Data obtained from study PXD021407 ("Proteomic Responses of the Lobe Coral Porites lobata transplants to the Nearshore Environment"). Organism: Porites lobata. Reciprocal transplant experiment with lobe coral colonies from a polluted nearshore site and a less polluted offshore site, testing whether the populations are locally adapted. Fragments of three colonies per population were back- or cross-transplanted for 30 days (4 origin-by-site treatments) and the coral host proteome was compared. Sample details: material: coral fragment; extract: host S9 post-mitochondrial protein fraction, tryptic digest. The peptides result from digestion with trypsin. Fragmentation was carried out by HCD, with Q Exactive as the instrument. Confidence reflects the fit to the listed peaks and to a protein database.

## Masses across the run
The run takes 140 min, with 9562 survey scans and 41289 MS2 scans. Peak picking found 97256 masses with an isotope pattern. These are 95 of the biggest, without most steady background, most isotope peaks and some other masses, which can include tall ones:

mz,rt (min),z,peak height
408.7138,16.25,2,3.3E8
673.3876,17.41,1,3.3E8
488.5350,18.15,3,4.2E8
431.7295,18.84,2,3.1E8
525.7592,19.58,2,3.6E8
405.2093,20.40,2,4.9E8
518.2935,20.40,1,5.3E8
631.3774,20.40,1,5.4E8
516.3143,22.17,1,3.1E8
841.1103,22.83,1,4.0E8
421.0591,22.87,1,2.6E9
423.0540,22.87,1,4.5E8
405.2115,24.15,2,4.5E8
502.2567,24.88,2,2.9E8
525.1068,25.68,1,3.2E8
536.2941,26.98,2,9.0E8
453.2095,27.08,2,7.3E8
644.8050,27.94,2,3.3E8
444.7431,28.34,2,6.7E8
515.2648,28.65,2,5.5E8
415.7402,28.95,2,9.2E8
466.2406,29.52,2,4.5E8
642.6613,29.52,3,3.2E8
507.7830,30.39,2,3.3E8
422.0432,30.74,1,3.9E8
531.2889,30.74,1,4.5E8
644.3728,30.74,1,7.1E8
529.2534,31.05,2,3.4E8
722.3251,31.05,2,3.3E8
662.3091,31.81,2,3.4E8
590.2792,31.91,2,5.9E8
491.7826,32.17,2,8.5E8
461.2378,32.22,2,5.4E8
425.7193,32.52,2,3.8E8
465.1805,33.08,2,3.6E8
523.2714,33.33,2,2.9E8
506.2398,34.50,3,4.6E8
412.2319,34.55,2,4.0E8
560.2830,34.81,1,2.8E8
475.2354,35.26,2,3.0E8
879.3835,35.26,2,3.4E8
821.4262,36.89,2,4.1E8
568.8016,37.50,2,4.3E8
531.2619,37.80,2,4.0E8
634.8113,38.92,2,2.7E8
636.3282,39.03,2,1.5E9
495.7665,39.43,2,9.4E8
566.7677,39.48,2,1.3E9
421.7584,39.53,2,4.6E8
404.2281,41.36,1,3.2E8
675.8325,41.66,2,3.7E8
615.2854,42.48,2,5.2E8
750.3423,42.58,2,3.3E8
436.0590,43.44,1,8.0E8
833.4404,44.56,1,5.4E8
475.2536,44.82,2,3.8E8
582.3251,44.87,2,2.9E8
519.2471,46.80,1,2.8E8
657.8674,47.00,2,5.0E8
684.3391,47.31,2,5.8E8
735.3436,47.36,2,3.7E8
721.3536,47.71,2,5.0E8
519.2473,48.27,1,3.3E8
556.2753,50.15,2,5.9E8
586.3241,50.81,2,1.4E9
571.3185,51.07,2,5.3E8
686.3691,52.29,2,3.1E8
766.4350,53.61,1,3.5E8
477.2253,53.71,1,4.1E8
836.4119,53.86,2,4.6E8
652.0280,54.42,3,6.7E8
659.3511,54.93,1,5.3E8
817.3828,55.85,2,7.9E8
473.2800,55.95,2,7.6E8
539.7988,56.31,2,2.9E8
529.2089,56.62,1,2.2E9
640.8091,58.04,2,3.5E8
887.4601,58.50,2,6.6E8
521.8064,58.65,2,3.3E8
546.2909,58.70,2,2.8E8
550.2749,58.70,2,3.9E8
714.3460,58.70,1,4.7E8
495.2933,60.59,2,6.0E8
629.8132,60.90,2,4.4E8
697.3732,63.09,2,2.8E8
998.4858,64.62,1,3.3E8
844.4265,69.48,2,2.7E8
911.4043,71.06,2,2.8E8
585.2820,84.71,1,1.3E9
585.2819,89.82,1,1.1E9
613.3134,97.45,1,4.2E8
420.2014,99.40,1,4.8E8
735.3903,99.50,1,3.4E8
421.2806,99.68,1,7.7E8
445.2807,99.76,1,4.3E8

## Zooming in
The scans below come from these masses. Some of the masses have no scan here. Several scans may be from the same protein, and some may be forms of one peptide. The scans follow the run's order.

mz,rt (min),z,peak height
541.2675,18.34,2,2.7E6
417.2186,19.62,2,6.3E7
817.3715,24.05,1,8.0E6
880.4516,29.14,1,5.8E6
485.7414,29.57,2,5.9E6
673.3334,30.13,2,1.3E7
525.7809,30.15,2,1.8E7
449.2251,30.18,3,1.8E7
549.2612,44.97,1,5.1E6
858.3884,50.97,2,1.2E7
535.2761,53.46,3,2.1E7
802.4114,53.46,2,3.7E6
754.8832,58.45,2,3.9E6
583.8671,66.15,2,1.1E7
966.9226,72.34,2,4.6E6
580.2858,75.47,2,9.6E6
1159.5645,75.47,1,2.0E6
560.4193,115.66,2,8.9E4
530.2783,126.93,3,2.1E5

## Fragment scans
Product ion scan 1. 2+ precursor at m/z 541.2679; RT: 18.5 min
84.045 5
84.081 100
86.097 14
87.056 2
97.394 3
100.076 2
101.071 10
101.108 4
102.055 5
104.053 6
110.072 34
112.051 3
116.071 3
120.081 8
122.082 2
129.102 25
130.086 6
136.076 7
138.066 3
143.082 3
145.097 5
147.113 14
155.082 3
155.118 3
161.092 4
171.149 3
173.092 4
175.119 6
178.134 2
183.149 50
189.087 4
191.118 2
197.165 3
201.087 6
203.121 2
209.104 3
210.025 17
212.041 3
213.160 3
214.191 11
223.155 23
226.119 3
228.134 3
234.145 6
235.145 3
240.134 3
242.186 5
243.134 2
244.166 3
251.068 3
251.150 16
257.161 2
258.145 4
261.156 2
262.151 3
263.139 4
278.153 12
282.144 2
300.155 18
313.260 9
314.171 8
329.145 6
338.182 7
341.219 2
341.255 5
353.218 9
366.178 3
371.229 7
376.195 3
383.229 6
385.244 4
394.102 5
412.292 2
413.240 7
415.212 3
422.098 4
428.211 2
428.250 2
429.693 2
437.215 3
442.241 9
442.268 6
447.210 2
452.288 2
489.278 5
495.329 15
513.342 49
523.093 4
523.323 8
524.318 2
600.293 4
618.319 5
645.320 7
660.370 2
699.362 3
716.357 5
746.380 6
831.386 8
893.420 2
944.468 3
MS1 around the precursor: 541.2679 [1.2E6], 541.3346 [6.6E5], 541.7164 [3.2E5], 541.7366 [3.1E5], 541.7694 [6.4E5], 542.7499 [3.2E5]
Assignment: HIDAPGQESK
Match probability: 80%
Competing matches: another sequence or form [20%]
Source protein: Uncharacterized protein (PLOB_00025053, A0ABN8MTB0), if the peptide is right
Fragment annotation: y1 = 147.113, y2 = 234.145, y6 = 645.320, y7 = 716.357, y8 = 831.386, y9 = 944.468, b2 = 251.150, b3 = 366.178, b4 = 437.215, y1-H2O = 129.102, y1-NH3 = 130.086, a2 = 223.155, a3 = 338.182, imm. E-H2O = 84.045, imm. K-NH3 = 84.081, imm. L/I = 86.097, imm. Q = 101.071, imm. K = 101.108, imm. E = 102.055, imm. H = 110.072

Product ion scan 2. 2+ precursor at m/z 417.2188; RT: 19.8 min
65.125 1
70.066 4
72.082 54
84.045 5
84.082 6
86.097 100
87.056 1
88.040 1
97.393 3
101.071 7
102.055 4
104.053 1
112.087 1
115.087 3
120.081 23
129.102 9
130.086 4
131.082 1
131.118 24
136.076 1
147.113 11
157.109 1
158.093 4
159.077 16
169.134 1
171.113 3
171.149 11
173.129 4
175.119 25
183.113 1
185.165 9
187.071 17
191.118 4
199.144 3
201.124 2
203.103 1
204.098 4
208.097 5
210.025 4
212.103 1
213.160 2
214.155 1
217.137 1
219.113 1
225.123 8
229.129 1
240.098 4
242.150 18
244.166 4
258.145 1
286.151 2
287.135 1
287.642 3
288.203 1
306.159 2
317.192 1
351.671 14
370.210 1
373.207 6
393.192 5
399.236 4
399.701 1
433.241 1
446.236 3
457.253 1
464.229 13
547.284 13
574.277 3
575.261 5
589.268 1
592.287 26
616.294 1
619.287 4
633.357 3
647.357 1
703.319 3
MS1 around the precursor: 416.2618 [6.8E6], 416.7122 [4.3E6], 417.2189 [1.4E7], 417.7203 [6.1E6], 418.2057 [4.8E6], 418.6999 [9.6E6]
Assignment: LQQASMR
Match probability: 80%
Competing matches: another sequence or form [20%]
Source protein: Peptidase S1 domain-containing protein (PLOB_00016571, A0ABN8MUU0), if the peptide is right
Fragment annotation: y1 = 175.119, y2 = 306.159, y3 = 393.192, y4 = 464.229, y5 = 592.287, b2 = 242.150, b3 = 370.210, y1-H2O = 157.109, y1-NH3 = 158.093, y5-H2O = 574.277, y5-NH3 = 575.261, y5-H2O²⁺ = 287.642, y6-NH3 = 703.319, y6-H2O²⁺ = 351.671, b2-NH3 = 225.123, a2 = 214.155, int AS-CO = 131.082, int AS = 159.077, int QAS = 287.135, imm. Q-NH3 = 84.045, imm. L/I = 86.097, imm. Q = 101.071, imm. M = 104.053, imm. R-NH3 = 112.087

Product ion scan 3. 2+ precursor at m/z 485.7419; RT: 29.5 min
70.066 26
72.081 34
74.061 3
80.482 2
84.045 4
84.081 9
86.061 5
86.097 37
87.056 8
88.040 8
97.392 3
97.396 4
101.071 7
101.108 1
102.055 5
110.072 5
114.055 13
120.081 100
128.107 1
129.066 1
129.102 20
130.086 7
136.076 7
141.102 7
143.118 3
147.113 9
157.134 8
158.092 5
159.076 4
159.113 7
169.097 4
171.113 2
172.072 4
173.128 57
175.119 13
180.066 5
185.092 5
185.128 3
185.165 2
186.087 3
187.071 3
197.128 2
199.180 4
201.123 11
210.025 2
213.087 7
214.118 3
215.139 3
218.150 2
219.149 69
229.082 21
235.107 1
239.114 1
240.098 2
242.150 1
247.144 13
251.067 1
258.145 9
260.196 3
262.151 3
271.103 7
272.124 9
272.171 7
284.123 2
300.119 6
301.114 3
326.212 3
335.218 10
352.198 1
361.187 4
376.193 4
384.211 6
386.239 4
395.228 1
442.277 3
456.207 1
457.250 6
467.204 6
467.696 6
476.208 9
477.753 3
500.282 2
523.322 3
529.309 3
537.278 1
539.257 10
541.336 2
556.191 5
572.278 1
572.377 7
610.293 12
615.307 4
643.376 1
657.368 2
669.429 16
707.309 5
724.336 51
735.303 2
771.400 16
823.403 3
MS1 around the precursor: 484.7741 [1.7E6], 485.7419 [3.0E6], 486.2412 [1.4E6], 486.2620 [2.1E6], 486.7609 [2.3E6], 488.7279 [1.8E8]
Assignment: FVNAYNSR
Match probability: 99%
Competing matches: none
Source protein: Uncharacterized protein (PLOB_00025053, A0ABN8MTB0)
Fragment annotation: y1 = 175.119, y2 = 262.151, y3 = 376.193, y4 = 539.257, y5 = 610.293, y6 = 724.336, y7 = 823.403, b2 = 247.144, b3 = 361.187, y1-NH3 = 158.092, y6-NH3 = 707.309, a2 = 219.149, imm. V = 72.081, imm. N = 87.056, imm. F = 120.081, imm. Y = 136.076

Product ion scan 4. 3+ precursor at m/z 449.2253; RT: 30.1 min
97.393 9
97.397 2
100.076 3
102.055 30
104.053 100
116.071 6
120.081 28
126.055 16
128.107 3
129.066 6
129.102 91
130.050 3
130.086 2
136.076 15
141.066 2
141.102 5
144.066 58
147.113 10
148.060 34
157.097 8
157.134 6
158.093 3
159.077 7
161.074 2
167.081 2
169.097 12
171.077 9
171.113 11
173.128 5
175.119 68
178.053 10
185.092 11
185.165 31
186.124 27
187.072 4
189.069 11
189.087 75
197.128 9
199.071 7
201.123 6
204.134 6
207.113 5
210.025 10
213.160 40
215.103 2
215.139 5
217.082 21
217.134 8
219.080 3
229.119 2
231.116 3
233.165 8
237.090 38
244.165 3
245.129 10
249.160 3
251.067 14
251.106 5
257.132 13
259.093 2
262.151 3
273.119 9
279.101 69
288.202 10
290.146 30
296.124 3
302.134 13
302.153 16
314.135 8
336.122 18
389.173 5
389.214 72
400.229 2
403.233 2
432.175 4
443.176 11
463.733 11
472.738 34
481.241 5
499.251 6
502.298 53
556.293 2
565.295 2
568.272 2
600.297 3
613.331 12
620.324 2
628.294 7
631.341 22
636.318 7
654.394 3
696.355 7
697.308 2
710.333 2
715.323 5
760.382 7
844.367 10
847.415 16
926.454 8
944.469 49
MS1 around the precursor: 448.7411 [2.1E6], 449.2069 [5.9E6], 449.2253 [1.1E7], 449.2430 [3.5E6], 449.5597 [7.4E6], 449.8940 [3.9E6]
Assignment: DTGKPSEELVDR
Match probability: 99%
Competing matches: none
Source protein: Uncharacterized protein (PLOB_00025053, A0ABN8MTB0)
Fragment annotation: y1 = 175.119, y2 = 290.146, y3 = 389.214, y4 = 502.298, y5 = 631.341, y6 = 760.382, y7 = 847.415, y8 = 944.469, y8²⁺ = 472.738, y10²⁺ = 565.295, b2 = 217.082, b5 = 499.251, b7 = 715.323, b8 = 844.367, y1-NH3 = 158.093, y2-NH3 = 273.119, y5-H2O = 613.331, y8-H2O = 926.454, y8-H2O²⁺ = 463.733, y10-H2O²⁺ = 556.293, b2-H2O = 199.071, b5-H2O = 481.241, b6-H2O = 568.272, b7-H2O = 697.308, a2 = 189.087, int PSE-H2O = 296.124, int PSE = 314.135, int PSEE = 443.176, imm. E = 102.055

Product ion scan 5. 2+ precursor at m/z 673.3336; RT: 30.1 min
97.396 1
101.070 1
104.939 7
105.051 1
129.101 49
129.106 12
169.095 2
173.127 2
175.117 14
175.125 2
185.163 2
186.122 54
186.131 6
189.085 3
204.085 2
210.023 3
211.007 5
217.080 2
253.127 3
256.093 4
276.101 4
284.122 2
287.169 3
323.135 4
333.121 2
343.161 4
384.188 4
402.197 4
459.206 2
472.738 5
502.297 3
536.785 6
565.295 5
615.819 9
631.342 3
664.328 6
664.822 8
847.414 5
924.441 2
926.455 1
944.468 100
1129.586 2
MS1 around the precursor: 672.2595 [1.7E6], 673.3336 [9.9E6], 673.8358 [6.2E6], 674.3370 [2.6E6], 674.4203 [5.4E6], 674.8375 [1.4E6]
Same neutral mass as scan 4, at another charge and at about the same time. Shared peaks include scan 4's b2, y1, y4, y5, y7, y8, y8²⁺ and y10²⁺.
Assignment: DTGKPSEELVDR
Match probability: 99%
Competing matches: none
Source protein: Uncharacterized protein (PLOB_00025053, A0ABN8MTB0)
Fragment annotation: y1 = 175.117, y4 = 502.297, y5 = 631.342, y7 = 847.414, y8 = 944.468, y8²⁺ = 472.738, y9²⁺ = 536.785, y10 = 1129.586, y10²⁺ = 565.295, y11²⁺ = 615.819, b2 = 217.080, b4 = 402.197, y8-H2O = 926.455, b3-H2O = 256.093, b4-H2O = 384.188, a2 = 189.085, p-H2O²⁺ = 664.328, p-NH3²⁺ = 664.822, int GK = 186.122, int TGK = 287.169, int SEEL = 459.206

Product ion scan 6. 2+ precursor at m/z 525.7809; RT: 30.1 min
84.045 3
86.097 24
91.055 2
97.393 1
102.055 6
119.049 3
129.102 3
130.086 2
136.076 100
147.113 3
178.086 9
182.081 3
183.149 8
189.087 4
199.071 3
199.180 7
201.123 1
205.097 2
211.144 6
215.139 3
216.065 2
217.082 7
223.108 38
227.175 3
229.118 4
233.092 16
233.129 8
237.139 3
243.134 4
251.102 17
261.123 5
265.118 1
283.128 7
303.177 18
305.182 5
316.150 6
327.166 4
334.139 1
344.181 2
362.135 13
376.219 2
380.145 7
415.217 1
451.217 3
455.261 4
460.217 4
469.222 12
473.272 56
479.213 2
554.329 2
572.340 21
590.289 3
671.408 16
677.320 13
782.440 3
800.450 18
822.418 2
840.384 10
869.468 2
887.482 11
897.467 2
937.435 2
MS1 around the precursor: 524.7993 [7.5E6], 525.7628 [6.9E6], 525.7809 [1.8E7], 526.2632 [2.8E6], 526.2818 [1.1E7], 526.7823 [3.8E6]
Assignment: YSEVVPAGTK
Match probability: 90%
Competing matches: none
Source protein: Peptidase S1 domain-containing protein (PLOB_00016571, A0ABN8MUU0)
Fragment annotation: y1 = 147.113, y3 = 305.182, y4 = 376.219, y5 = 473.272, y5²⁺ = 237.139, y6 = 572.340, y7 = 671.408, y8 = 800.450, y9 = 887.482, b2 = 251.102, b3 = 380.145, b4 = 479.213, y1-H2O = 129.102, y1-NH3 = 130.086, y5-H2O = 455.261, y6-H2O = 554.329, y8-H2O = 782.440, y9-H2O = 869.468, b2-H2O = 233.092, b3-H2O = 362.135, a2 = 223.108, a4 = 451.217, int SE-CO = 189.087, int SE-H2O = 199.071, int EV-CO = 201.123, int SE = 217.082, int EV = 229.118, int SEV = 316.150, int PAGT = 327.166, int SEVV = 415.217, imm. E-H2O = 84.045, imm. E = 102.055, imm. Y = 136.076

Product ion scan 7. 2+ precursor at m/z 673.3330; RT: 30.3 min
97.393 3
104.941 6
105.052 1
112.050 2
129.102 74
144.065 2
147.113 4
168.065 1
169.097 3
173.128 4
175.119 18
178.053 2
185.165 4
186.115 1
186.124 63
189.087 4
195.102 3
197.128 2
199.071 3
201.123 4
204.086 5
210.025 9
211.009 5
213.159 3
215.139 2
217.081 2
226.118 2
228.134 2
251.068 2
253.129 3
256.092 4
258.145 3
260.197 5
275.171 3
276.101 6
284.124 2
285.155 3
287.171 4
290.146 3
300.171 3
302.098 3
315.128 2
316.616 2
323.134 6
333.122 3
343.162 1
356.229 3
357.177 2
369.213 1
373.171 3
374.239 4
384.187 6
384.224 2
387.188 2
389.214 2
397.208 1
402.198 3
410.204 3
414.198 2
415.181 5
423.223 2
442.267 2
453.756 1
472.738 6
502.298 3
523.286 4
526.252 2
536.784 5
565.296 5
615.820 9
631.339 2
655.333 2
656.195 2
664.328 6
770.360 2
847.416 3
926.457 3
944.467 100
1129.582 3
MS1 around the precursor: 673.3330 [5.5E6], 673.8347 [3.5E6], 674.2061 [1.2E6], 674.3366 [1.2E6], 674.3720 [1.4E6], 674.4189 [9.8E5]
The same precursor as scan 5 and at about the same time. Recurring here: that scan's y5, y7, y8, y8²⁺, y9²⁺, y10, y10²⁺ and y11²⁺.
Assignment: DTGKPSEELVDR
Match probability: 99%
Competing matches: none
Source protein: Uncharacterized protein (PLOB_00025053, A0ABN8MTB0)
Fragment annotation: y1 = 175.119, y2 = 290.146, y3 = 389.214, y4 = 502.298, y5 = 631.339, y7 = 847.416, y8 = 944.467, y8²⁺ = 472.738, y9²⁺ = 536.784, y10 = 1129.582, y10²⁺ = 565.296, y11²⁺ = 615.820, b2 = 217.081, b4 = 402.198, y8-H2O = 926.457, b2-H2O = 199.071, b3-H2O = 256.092, b4-H2O = 384.187, a2 = 189.087, p-H2O²⁺ = 664.328, int TGK = 287.171, int TGKP = 384.224, int PSEELV = 655.333

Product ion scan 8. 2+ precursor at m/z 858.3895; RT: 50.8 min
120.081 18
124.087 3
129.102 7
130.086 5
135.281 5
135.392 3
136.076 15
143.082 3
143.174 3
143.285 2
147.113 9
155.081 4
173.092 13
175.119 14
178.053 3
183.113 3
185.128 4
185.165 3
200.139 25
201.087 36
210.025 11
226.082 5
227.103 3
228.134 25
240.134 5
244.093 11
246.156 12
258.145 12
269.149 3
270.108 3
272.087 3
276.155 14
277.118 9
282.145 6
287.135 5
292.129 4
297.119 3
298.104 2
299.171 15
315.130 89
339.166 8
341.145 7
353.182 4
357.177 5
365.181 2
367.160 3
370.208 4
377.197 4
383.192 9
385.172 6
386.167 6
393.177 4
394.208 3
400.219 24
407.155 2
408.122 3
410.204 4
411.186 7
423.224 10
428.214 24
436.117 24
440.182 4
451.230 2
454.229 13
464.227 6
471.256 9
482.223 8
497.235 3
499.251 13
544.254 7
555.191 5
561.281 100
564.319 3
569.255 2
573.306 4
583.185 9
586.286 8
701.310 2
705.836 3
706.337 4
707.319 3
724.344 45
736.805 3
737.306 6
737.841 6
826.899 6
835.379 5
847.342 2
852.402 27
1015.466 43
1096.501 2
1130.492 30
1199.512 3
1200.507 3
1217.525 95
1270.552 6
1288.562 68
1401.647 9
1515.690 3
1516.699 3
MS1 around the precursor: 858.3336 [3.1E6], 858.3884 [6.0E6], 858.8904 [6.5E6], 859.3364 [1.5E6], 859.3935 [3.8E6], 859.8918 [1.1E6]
Assignment: AENLASDYQYPSMAR
Match probability: 99%
Competing matches: none
Source protein: Uncharacterized protein (PLOB_00025053, A0ABN8MTB0)
Fragment annotation: y1 = 175.119, y2 = 246.156, y3 = 377.197, y4 = 464.227, y5 = 561.281, y6 = 724.344, y7 = 852.402, y8 = 1015.466, y9 = 1130.492, y10 = 1217.525, y11 = 1288.562, y12 = 1401.647, y13 = 1515.690, b2 = 201.087, b3 = 315.130, b4 = 428.214, b5 = 499.251, b6 = 586.286, b7 = 701.310, y5-NH3 = 544.254, y6-H2O = 706.337, y6-NH3 = 707.319, y7-NH3 = 835.379, y10-H2O = 1199.512, y10-NH3 = 1200.507, y11-H2O = 1270.552, b3-H2O = 297.119, b3-NH3 = 298.104, b4-H2O = 410.204, b4-NH3 = 411.186, b5-NH3 = 482.223, b6-NH3 = 569.255, b8-NH3 = 847.342, a2 = 173.092, a3 = 287.135, a4 = 400.219, a5 = 471.256, int LA = 185.128, int NL-CO = 200.139, int EN-H2O = 226.082, int NL = 228.134, int EN = 244.093, int YQ = 292.129, int NLA = 299.171, int ENL-H2O = 339.166, int ENL = 357.177, int DYQ = 407.155, imm. Y = 136.076, y13+i = 1516.699

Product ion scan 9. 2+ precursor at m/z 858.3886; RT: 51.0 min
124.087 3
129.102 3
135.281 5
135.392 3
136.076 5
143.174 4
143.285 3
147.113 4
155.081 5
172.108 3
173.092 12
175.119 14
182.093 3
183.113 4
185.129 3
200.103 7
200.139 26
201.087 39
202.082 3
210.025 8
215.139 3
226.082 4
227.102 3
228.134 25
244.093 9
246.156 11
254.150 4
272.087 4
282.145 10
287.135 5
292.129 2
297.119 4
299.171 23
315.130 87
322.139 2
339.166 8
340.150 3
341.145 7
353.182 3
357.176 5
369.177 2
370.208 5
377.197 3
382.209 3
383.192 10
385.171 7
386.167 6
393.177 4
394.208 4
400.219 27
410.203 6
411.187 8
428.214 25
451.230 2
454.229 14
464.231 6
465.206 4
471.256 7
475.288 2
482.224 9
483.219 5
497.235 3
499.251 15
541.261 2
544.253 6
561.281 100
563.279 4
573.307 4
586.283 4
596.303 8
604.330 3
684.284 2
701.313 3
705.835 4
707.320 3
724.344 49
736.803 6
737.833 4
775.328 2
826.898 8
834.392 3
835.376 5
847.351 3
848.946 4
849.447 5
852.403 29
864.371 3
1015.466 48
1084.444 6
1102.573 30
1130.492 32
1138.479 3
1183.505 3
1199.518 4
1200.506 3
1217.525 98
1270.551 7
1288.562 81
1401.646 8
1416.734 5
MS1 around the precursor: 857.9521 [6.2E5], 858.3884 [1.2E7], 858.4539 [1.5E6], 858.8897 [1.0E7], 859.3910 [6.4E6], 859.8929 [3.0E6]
The same precursor as scan 8 and at about the same time. Recurring here: scan 8's y5, y6, y7, y8, y9, y10, y11 and y12.
Assignment: AENLASDYQYPSMAR
Match probability: 99%
Competing matches: none
Source protein: Uncharacterized protein (PLOB_00025053, A0ABN8MTB0)
Fragment annotation: y1 = 175.119, y2 = 246.156, y3 = 377.197, y4 = 464.231, y5 = 561.281, y6 = 724.344, y7 = 852.403, y8 = 1015.466, y9 = 1130.492, y10 = 1217.525, y11 = 1288.562, y12 = 1401.646, b2 = 201.087, b3 = 315.130, b4 = 428.214, b5 = 499.251, b6 = 586.283, b7 = 701.313, b8 = 864.371, y5-NH3 = 544.253, y6-NH3 = 707.320, y7-H2O = 834.392, y7-NH3 = 835.376, y10-H2O = 1199.518, y10-NH3 = 1200.506, y11-H2O = 1270.551, b3-H2O = 297.119, b4-H2O = 410.203, b4-NH3 = 411.187, b5-NH3 = 482.224, b7-NH3 = 684.284, b8-NH3 = 847.351, a2 = 173.092, a3 = 287.135, a4 = 400.219, a5 = 471.256, int LA = 185.129, int NL-CO = 200.139, int EN-H2O = 226.082, int NL = 228.134, int EN = 244.093, int YQ = 292.129, int NLA = 299.171, int ENL-H2O = 339.166, int ENL = 357.176, imm. Y = 136.076

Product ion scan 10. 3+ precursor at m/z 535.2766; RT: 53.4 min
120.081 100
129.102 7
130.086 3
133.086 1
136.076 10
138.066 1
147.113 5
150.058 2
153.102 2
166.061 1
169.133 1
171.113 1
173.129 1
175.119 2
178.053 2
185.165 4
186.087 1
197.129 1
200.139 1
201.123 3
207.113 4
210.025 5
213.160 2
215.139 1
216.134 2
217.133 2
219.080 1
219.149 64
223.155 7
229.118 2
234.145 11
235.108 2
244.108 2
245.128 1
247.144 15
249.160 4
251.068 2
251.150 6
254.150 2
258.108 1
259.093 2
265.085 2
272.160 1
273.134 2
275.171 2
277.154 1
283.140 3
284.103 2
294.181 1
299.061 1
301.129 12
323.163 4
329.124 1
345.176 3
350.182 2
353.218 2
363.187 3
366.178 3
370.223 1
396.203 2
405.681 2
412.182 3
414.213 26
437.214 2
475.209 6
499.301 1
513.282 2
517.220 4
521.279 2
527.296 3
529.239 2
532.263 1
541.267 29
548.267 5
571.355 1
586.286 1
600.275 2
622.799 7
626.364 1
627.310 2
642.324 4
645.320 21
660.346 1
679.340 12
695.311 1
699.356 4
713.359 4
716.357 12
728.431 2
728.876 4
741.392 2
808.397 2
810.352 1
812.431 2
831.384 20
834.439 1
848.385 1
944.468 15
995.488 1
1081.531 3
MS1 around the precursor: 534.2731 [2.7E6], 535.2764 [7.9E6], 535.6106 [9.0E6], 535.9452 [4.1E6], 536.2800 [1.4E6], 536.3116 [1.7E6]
Assignment: FVIYHIDAPGQESK
Match probability: 99%
Competing matches: none
Source protein: Uncharacterized protein (PLOB_00025053, A0ABN8MTB0)
Fragment annotation: y1 = 147.113, y2 = 234.145, y3 = 363.187, y5 = 548.267, y6 = 645.320, y6²⁺ = 323.163, y7 = 716.357, y8 = 831.384, y9 = 944.468, y10 = 1081.531, y10²⁺ = 541.267, y11²⁺ = 622.799, y12²⁺ = 679.340, y13²⁺ = 728.876, b2 = 247.144, b5 = 660.346, y1-H2O = 129.102, y1-NH3 = 130.086, y2-H2O = 216.134, y3-H2O = 345.176, y6-H2O = 627.310, y10-H2O²⁺ = 532.263, a2 = 219.149, int VI-CO = 185.165, int GQ = 186.087, int ID-CO = 201.123, int VI = 213.160, int HI-CO = 223.155, int ID = 229.118, int IY-CO = 249.160, int HI = 251.150, int QE = 258.108, int YH-CO = 273.134, int IY = 277.154, int PGQ = 283.140, int YH = 301.129, int HID = 366.178, int PGQE = 412.182, int IYH = 414.213, int HIDA = 437.214, int VIYH = 513.282, int IYHI = 527.296, int YHID = 529.239, imm. F = 120.081, imm. Y = 136.076

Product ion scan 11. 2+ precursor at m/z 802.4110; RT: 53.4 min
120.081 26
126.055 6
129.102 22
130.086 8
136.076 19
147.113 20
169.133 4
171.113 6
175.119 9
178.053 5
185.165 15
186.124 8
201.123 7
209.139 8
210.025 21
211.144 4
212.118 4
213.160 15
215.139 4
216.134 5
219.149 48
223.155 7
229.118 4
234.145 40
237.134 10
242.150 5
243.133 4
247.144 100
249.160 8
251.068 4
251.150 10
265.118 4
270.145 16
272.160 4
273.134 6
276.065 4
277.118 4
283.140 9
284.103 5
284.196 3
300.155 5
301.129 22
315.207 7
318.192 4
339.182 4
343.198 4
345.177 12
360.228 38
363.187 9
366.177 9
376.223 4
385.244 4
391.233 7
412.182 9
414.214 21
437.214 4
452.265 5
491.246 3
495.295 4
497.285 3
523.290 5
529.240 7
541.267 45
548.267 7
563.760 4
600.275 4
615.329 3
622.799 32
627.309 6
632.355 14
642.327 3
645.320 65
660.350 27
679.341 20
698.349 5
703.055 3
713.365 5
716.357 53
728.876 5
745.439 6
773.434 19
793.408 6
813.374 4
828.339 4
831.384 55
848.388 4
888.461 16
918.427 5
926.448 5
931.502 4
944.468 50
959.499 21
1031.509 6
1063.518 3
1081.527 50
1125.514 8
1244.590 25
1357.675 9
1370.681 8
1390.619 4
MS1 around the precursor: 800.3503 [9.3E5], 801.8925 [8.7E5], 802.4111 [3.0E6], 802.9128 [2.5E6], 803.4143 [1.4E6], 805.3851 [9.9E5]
The same neutral mass as scan 10, at another charge and at about the same time. Recurring here: that scan's y7, y8, y9, y10, y10²⁺, y11²⁺, y12²⁺ and y13²⁺.
Assignment: FVIYHIDAPGQESK
Match probability: 99%
Competing matches: none
Source protein: Uncharacterized protein (PLOB_00025053, A0ABN8MTB0)
Fragment annotation: y1 = 147.113, y2 = 234.145, y3 = 363.187, y4 = 491.246, y5 = 548.267, y6 = 645.320, y7 = 716.357, y8 = 831.384, y9 = 944.468, y10 = 1081.527, y10²⁺ = 541.267, y11 = 1244.590, y11²⁺ = 622.799, y12 = 1357.675, y12²⁺ = 679.341, y13²⁺ = 728.876, b2 = 247.144, b3 = 360.228, b4 = 523.290, b5 = 660.350, b6 = 773.434, b7 = 888.461, b8 = 959.499, b12 = 1370.681, y1-H2O = 129.102, y1-NH3 = 130.086, y2-H2O = 216.134, y3-H2O = 345.177, y6-H2O = 627.309, y7-H2O = 698.349, y8-H2O = 813.374, y10-H2O = 1063.518, a2 = 219.149, a4 = 495.295, a5 = 632.355, a6 = 745.439, a8 = 931.502, p-H2O²⁺ = 793.408, int VI-CO = 185.165, int ID-CO = 201.123, int VI = 213.160, int HI-CO = 223.155, int ID = 229.118, int HI = 251.150, int YH-CO = 273.134, int PGQ = 283.140, int IDA = 300.155, int YH = 301.129, int HID = 366.177, int VIY = 376.223, int PGQE = 412.182, int IYH = 414.214, int HIDA = 437.214, int YHID = 529.240, imm. F = 120.081, imm. Y = 136.076

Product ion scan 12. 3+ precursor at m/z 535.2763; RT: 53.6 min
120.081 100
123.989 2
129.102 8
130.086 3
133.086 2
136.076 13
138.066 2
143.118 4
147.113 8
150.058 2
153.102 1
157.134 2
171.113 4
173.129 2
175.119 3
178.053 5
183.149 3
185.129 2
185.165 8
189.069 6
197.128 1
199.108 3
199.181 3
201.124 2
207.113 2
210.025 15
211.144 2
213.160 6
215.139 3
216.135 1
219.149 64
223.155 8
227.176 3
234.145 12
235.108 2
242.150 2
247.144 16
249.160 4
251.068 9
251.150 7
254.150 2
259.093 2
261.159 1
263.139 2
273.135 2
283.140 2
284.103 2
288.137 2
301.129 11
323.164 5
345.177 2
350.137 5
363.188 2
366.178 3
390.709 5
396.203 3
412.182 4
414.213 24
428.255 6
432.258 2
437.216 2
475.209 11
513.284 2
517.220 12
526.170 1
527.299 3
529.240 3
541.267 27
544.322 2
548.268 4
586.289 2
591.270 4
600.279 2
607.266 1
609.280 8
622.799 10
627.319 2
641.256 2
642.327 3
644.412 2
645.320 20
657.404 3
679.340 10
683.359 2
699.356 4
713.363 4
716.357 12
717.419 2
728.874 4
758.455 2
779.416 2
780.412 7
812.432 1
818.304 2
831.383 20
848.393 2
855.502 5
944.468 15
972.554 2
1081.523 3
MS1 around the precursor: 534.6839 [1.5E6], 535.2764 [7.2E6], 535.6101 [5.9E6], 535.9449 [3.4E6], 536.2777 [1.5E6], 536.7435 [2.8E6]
The same neutral mass as scan 11, in a different charge state and at about the same time. The peaks in common include scan 11's y7, y8, y9, y10, y10²⁺, y11²⁺, y12²⁺ and y13²⁺.
Assignment: FVIYHIDAPGQESK
Match probability: 99%
Competing matches: none
Source protein: Uncharacterized protein (PLOB_00025053, A0ABN8MTB0)
Fragment annotation: y1 = 147.113, y2 = 234.145, y3 = 363.188, y5 = 548.268, y6 = 645.320, y6²⁺ = 323.164, y7 = 716.357, y8 = 831.383, y9 = 944.468, y10 = 1081.523, y10²⁺ = 541.267, y11²⁺ = 622.799, y12²⁺ = 679.340, y13²⁺ = 728.874, b2 = 247.144, y1-H2O = 129.102, y1-NH3 = 130.086, y2-H2O = 216.135, y3-H2O = 345.177, a2 = 219.149, int VI-CO = 185.165, int VI = 213.160, int HI-CO = 223.155, int HI = 251.150, int YH-CO = 273.135, int PGQ = 283.140, int YH = 301.129, int HID = 366.178, int PGQE = 412.182, int IYH = 414.213, int HIDA = 437.216, int VIYH = 513.284, int IYHI = 527.299, int YHID = 529.240, imm. F = 120.081, imm. Y = 136.076

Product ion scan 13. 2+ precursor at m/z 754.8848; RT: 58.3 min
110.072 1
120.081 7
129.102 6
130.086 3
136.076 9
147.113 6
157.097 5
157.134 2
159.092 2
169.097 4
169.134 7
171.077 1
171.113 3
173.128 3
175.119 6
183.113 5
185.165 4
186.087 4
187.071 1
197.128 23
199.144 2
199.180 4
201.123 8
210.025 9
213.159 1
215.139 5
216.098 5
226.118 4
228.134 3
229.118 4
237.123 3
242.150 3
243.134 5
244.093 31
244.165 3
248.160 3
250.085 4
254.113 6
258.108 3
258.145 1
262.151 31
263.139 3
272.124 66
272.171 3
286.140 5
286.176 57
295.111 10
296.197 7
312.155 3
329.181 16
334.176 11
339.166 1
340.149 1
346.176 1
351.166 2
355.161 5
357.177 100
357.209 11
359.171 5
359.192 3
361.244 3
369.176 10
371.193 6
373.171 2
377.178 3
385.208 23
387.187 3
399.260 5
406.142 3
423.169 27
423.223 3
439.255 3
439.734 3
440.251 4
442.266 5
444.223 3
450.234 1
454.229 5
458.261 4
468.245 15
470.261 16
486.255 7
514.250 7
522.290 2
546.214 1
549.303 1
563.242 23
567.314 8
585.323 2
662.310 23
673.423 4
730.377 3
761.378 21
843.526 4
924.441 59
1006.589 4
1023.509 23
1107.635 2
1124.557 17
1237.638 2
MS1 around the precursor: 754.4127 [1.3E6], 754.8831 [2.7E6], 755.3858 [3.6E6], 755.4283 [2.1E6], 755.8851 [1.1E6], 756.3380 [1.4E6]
Assignment: VGDLTVYVVGEDSR
Match probability: 99%
Competing matches: none
Source protein: Uncharacterized protein (PLOB_00025053, A0ABN8MTB0)
Fragment annotation: y1 = 175.119, y2 = 262.151, y3 = 377.178, y5 = 563.242, y6 = 662.310, y7 = 761.378, y8 = 924.441, y9 = 1023.509, y10 = 1124.557, y11 = 1237.638, b2 = 157.097, b3 = 272.124, b4 = 385.208, b5 = 486.255, b6 = 585.323, y3-H2O = 359.171, y5-NH3 = 546.214, b3-H2O = 254.113, b5-H2O = 468.245, b6-H2O = 567.314, b7-H2O = 730.377, a2 = 129.102, a5 = 458.261, int GDL = 286.140, int GDLT = 387.187, imm. Y = 136.076
Further peaks fit a co-eluting peptide: ANNTTYGLAAAVITK, 2+, precursor 754.41. Ions: y1 = 147.113, b2 = 186.087, y2 = 248.160, y3 = 361.244, y7 = 673.423, y9 = 843.526, y10 = 1006.589, y11 = 1107.635

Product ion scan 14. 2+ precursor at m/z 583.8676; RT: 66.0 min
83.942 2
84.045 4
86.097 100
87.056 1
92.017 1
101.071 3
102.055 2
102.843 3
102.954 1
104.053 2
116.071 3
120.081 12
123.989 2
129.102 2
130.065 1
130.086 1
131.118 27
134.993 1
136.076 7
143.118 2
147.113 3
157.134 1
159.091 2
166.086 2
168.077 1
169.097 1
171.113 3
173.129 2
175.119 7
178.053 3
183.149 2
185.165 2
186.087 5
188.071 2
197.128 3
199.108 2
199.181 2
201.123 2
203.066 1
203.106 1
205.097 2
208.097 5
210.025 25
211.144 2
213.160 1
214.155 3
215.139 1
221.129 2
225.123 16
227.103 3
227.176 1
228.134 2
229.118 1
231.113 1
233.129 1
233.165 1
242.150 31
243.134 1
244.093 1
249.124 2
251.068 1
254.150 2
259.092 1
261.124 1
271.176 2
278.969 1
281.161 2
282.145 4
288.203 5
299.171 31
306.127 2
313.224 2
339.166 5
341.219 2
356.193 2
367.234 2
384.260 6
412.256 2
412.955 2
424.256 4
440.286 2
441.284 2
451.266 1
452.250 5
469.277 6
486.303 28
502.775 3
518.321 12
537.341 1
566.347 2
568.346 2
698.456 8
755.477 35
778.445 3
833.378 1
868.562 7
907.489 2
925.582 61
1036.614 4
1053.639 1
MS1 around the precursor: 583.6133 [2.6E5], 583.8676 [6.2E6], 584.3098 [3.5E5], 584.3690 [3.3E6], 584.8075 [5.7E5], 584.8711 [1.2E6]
Assignment: IQGLGLVPTLR
Match probability: 99%
Competing matches: none
Source protein: Uncharacterized protein (PLOB_00025053, A0ABN8MTB0)
Fragment annotation: y1 = 175.119, y2 = 288.203, y4 = 486.303, y6 = 698.456, y7 = 755.477, y8 = 868.562, y9 = 925.582, y10 = 1053.639, b2 = 242.150, b3 = 299.171, b4 = 412.256, b5 = 469.277, y5-NH3 = 568.346, y6-NH3²⁺ = 341.219, y10-NH3 = 1036.614, y10-H2O²⁺ = 518.321, b2-NH3 = 225.123, b3-H2O = 281.161, b3-NH3 = 282.145, b5-H2O = 451.266, b5-NH3 = 452.250, a2 = 214.155, a3 = 271.176, a4 = 384.260, a5 = 441.284, int GL-CO = 143.118, int GL = 171.113, int LV-CO = 185.165, int QG = 186.087, int VP = 197.128, int PT = 199.108, int LV = 213.160, int TL = 215.139, int GLG = 228.134, int QGLG = 356.193, int GLVP = 367.234, imm. Q-NH3 = 84.045, imm. L/I = 86.097, imm. Q = 101.071

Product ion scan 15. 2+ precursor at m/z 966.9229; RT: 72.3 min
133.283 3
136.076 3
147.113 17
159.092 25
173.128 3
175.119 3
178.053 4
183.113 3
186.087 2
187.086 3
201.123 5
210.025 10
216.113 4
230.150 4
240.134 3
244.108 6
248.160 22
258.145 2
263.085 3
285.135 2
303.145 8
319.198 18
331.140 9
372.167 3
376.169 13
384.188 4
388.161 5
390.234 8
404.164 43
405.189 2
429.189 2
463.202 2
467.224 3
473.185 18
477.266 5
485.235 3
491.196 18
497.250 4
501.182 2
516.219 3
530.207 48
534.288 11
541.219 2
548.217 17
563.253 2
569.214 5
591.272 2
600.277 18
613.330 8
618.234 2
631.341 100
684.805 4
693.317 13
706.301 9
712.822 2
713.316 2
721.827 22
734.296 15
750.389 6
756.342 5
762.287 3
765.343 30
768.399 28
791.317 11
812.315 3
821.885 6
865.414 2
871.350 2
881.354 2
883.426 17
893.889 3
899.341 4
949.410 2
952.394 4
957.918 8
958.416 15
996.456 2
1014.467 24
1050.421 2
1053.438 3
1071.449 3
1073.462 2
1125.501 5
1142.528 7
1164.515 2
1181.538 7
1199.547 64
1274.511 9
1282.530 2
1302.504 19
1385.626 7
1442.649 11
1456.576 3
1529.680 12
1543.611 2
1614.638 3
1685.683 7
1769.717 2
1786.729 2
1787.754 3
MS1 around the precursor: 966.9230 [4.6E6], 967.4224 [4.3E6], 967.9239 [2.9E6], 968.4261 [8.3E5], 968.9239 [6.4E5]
Assignment: C[+39.9949]FISGWGQMDHPGSAATK
Match probability: 75%
Competing matches: another sequence or form [25%]
Source protein: Peptidase S1 domain-containing protein (PLOB_00016571, A0ABN8MUU0), if the peptide is right
Fragment annotation: y1 = 147.113, y2 = 248.160, y3 = 319.198, y4 = 390.234, y5 = 477.266, y6 = 534.288, y7 = 631.341, y8 = 768.399, y9 = 883.426, y10 = 1014.467, y11 = 1142.528, y12 = 1199.547, y12²⁺ = 600.277, y13 = 1385.626, y13²⁺ = 693.317, y14 = 1442.649, y14²⁺ = 721.827, y15 = 1529.680, y15²⁺ = 765.343, y16²⁺ = 821.885, b3 = 404.164, b4 = 491.196, b5 = 548.217, b6 = 734.296, b7 = 791.317, b9 = 1050.421, b11 = 1302.504, b13 = 1456.576, b14 = 1543.611, b15 = 1614.638, b16 = 1685.683, b17 = 1786.729, y2-H2O = 230.150, y7-H2O = 613.330, y8-H2O = 750.389, y9-H2O = 865.414, y10-H2O = 996.456, y11-NH3 = 1125.501, y11-NH3²⁺ = 563.253, y12-H2O = 1181.538, y12-H2O²⁺ = 591.272, y13-NH3²⁺ = 684.805, y14-H2O²⁺ = 712.822, y14-NH3²⁺ = 713.316, y15-H2O²⁺ = 756.342, b4-H2O = 473.185, b5-H2O = 530.207, b17-NH3 = 1769.717, a2 = 263.085, a3 = 376.169, a4 = 463.202, a6 = 706.301, a11 = 1274.511, p-H2O²⁺ = 957.918, p-NH3²⁺ = 958.416, int IS-CO = 173.128, int IS-H2O = 183.113, int GQ = 186.087, int IS = 201.123, int GW-CO = 216.113, int ISG-H2O = 240.134, int GW = 244.108, int ISG = 258.145, int SGW = 331.140, int WGQ = 372.167, int PGSAA = 384.188, int SGWG = 388.161, int GWGQ = 429.189, int PGSAAT = 485.235, imm. W = 159.092

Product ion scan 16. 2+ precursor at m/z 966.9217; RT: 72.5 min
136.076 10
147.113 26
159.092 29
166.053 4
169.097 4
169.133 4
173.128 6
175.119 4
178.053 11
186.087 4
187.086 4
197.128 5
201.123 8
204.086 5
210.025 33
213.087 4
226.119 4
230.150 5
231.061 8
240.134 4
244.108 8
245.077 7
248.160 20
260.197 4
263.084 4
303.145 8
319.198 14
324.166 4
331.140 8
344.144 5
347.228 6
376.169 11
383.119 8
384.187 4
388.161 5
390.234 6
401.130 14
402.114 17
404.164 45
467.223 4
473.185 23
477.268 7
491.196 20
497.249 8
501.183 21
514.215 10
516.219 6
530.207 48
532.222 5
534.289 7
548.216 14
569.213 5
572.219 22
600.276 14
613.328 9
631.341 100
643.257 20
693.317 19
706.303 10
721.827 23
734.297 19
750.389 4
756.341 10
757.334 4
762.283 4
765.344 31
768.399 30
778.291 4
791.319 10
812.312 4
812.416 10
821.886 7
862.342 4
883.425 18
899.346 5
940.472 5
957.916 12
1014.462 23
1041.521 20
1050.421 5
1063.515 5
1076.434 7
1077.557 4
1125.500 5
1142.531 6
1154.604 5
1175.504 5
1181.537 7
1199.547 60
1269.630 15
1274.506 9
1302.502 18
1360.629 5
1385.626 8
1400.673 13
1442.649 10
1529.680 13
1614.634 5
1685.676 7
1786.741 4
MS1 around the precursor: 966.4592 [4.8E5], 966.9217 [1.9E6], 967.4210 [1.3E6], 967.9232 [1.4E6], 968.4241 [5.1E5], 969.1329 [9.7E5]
Assignment: C[+39.9949]FISGWGQMDHPGSAATK
Match probability: 75%
Competing matches: another sequence or form [25%]
Source protein: Peptidase S1 domain-containing protein (PLOB_00016571, A0ABN8MUU0), if the peptide is right
Fragment annotation: y1 = 147.113, y2 = 248.160, y3 = 319.198, y4 = 390.234, y5 = 477.268, y6 = 534.289, y7 = 631.341, y8 = 768.399, y9 = 883.425, y10 = 1014.462, y11 = 1142.531, y12 = 1199.547, y12²⁺ = 600.276, y13 = 1385.626, y13²⁺ = 693.317, y14 = 1442.649, y14²⁺ = 721.827, y15 = 1529.680, y15²⁺ = 765.344, y16²⁺ = 821.886, b3 = 404.164, b4 = 491.196, b5 = 548.216, b6 = 734.297, b7 = 791.319, b9 = 1050.421, b11 = 1302.502, b15 = 1614.634, b16 = 1685.676, b17 = 1786.741, y2-H2O = 230.150, y7-H2O = 613.328, y8-H2O = 750.389, y11-NH3 = 1125.500, y12-H2O = 1181.537, y15-H2O²⁺ = 756.341, b4-H2O = 473.185, b5-H2O = 530.207, a2 = 263.084, a3 = 376.169, a6 = 706.303, a11 = 1274.506, p-H2O²⁺ = 957.916, int IS-CO = 173.128, int GQ = 186.087, int IS = 201.123, int GW = 244.108, int SGW = 331.140, int PGSAA = 384.187, int SGWG = 388.161, imm. W = 159.092

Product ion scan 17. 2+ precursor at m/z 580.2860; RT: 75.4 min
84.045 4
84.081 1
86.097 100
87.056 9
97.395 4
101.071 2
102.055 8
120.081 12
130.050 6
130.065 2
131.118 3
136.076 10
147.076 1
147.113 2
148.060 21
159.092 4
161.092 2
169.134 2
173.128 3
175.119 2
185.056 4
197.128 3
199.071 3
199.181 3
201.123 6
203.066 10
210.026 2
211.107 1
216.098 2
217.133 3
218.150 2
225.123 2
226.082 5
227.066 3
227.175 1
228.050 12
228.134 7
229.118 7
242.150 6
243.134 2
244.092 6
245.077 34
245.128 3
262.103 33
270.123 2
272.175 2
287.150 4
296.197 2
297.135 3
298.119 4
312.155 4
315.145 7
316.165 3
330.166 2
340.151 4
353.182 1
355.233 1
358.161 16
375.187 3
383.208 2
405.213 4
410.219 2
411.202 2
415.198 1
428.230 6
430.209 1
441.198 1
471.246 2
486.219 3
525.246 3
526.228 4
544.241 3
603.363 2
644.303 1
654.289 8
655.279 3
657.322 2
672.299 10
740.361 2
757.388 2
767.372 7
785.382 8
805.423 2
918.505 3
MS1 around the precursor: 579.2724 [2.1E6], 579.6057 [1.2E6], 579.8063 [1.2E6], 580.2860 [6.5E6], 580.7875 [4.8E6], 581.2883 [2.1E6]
Assignment: QWIDEIINE
Match probability: 99%
Competing matches: none
Source protein: Peptidase S1 domain-containing protein (PLOB_00016571, A0ABN8MUU0)
Fragment annotation: y1 = 148.060, y2 = 262.103, y3 = 375.187, b2 = 315.145, b3 = 428.230, b5 = 672.299, b6 = 785.382, y1-H2O = 130.050, y2-H2O = 244.092, y2-NH3 = 245.077, y3-NH3 = 358.161, y4-NH3 = 471.246, b2-H2O = 297.135, b2-NH3 = 298.119, b3-H2O = 410.219, b3-NH3 = 411.202, b4-H2O = 525.246, b4-NH3 = 526.228, b5-H2O = 654.289, b5-NH3 = 655.279, b6-H2O = 767.372, a1 = 101.071, a2 = 287.150, a5 = 644.303, a6 = 757.388, int II-CO = 199.181, int ID-CO = 201.123, int EI-H2O = 225.123, int II = 227.175, int IN = 228.134, int ID = 229.118, int EI = 243.134, int WID = 415.198, int WIDE = 544.241, imm. E-H2O = 84.045, imm. L/I = 86.097, imm. N = 87.056, imm. E = 102.055, imm. W = 159.092

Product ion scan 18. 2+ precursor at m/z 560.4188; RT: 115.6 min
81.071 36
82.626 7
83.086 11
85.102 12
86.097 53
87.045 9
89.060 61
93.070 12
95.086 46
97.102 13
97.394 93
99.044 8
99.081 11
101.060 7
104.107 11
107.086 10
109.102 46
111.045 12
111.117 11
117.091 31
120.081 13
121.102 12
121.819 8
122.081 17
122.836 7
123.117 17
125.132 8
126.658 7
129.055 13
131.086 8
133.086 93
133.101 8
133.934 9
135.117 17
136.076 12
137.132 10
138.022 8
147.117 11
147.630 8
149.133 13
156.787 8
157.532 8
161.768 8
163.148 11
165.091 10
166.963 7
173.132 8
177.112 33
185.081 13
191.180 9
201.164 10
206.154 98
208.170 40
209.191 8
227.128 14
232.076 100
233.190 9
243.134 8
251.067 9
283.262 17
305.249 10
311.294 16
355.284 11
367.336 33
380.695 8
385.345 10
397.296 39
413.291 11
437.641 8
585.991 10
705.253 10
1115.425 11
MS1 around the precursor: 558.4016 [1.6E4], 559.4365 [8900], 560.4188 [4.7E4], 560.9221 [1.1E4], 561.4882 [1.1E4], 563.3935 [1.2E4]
Assignment: unknown

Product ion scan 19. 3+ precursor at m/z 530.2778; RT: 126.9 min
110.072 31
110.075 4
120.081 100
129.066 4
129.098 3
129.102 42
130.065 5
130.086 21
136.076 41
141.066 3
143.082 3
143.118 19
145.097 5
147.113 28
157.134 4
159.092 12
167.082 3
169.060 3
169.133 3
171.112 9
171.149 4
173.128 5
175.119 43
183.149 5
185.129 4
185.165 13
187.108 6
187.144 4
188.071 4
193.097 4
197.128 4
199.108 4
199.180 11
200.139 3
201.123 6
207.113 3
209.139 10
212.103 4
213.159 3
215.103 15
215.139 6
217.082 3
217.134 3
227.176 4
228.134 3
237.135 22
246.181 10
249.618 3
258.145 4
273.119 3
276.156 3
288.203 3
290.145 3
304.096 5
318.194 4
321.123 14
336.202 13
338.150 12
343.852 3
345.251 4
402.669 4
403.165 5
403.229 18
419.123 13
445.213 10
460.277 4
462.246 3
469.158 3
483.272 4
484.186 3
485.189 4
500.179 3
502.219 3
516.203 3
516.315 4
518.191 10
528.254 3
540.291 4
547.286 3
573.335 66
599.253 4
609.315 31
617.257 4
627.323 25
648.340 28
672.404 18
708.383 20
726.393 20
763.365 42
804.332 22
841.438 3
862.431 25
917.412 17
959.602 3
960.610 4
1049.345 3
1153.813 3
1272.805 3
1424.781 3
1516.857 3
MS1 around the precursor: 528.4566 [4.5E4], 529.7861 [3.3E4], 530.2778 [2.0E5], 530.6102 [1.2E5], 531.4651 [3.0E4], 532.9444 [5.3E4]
Assignment: FFQHEDIVGLLDR
Match probability: 95%
Competing matches: none
Source protein: Uncharacterized protein (PLOB_00025053, A0ABN8MTB0)
Fragment annotation: y1 = 175.119, y2 = 290.145, y3 = 403.229, y4 = 516.315, y5 = 573.335, y6 = 672.404, b6 = 804.332, b6²⁺ = 402.669, b7 = 917.412, y2-NH3 = 273.119, b9-H2O²⁺ = 528.254, imm. H = 110.072, imm. F = 120.081
Further peaks fit a co-eluting peptide: HVVFGSVVDGMDVVK, 3+, precursor 529.94. Ions: y1 = 147.113, b2 = 237.135, y2 = 246.181, b3 = 336.202, y3 = 345.251, y4 = 460.277, b4 = 483.272, b5 = 540.291, b6 = 627.323, y6 = 648.340, b7 = 726.393, y7 = 763.365, y8 = 862.431

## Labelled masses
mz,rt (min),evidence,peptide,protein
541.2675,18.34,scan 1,HIDAPGQESK (uncertain),"Uncharacterized protein (A0ABN8MTB0), if the peptide is right"
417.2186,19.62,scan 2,LQQASMR (uncertain),"Peptidase S1 domain-containing protein (A0ABN8MUU0), if the peptide is right"
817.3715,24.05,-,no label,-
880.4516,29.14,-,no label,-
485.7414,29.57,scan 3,FVNAYNSR,Uncharacterized protein (A0ABN8MTB0)
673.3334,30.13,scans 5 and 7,DTGKPSEELVDR,Uncharacterized protein (A0ABN8MTB0)
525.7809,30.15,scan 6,YSEVVPAGTK,Peptidase S1 domain-containing protein (A0ABN8MUU0)
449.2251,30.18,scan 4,DTGKPSEELVDR,Uncharacterized protein (A0ABN8MTB0)
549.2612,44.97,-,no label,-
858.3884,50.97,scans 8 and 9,AENLASDYQYPSMAR,Uncharacterized protein (A0ABN8MTB0)
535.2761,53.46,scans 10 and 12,FVIYHIDAPGQESK,Uncharacterized protein (A0ABN8MTB0)
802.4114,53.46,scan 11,FVIYHIDAPGQESK,Uncharacterized protein (A0ABN8MTB0)
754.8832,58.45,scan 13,VGDLTVYVVGEDSR,Uncharacterized protein (A0ABN8MTB0)
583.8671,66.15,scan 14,IQGLGLVPTLR,Uncharacterized protein (A0ABN8MTB0)
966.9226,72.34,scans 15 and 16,C[+39.9949]FISGWGQMDHPGSAATK (uncertain),"Peptidase S1 domain-containing protein (A0ABN8MUU0), if the peptide is right"
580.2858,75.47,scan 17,QWIDEIINE,Peptidase S1 domain-containing protein (A0ABN8MUU0)
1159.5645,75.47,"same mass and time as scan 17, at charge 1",QWIDEIINE,Peptidase S1 domain-containing protein (A0ABN8MUU0)
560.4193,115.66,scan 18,no label,-
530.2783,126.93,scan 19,FFQHEDIVGLLDR,Uncharacterized protein (A0ABN8MTB0)

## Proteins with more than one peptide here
- Scans 3, 4, 5, 7, 8, 9, 10, 11, 12, 13, 14 and 19: 7 peptides of Uncharacterized protein (PLOB_00025053, A0ABN8MTB0). These scans cover residues 14-27, 59-100, 190-201, 218-225 and 302-312 of its 331 residues. Scan 1 may belong here too.
- Scans 6 and 17: 2 peptides of Peptidase S1 domain-containing protein (PLOB_00016571, A0ABN8MUU0). These scans cover residues 178-187 and 299-307 of its 307 residues. Scans 2, 15 and 16 may belong here too.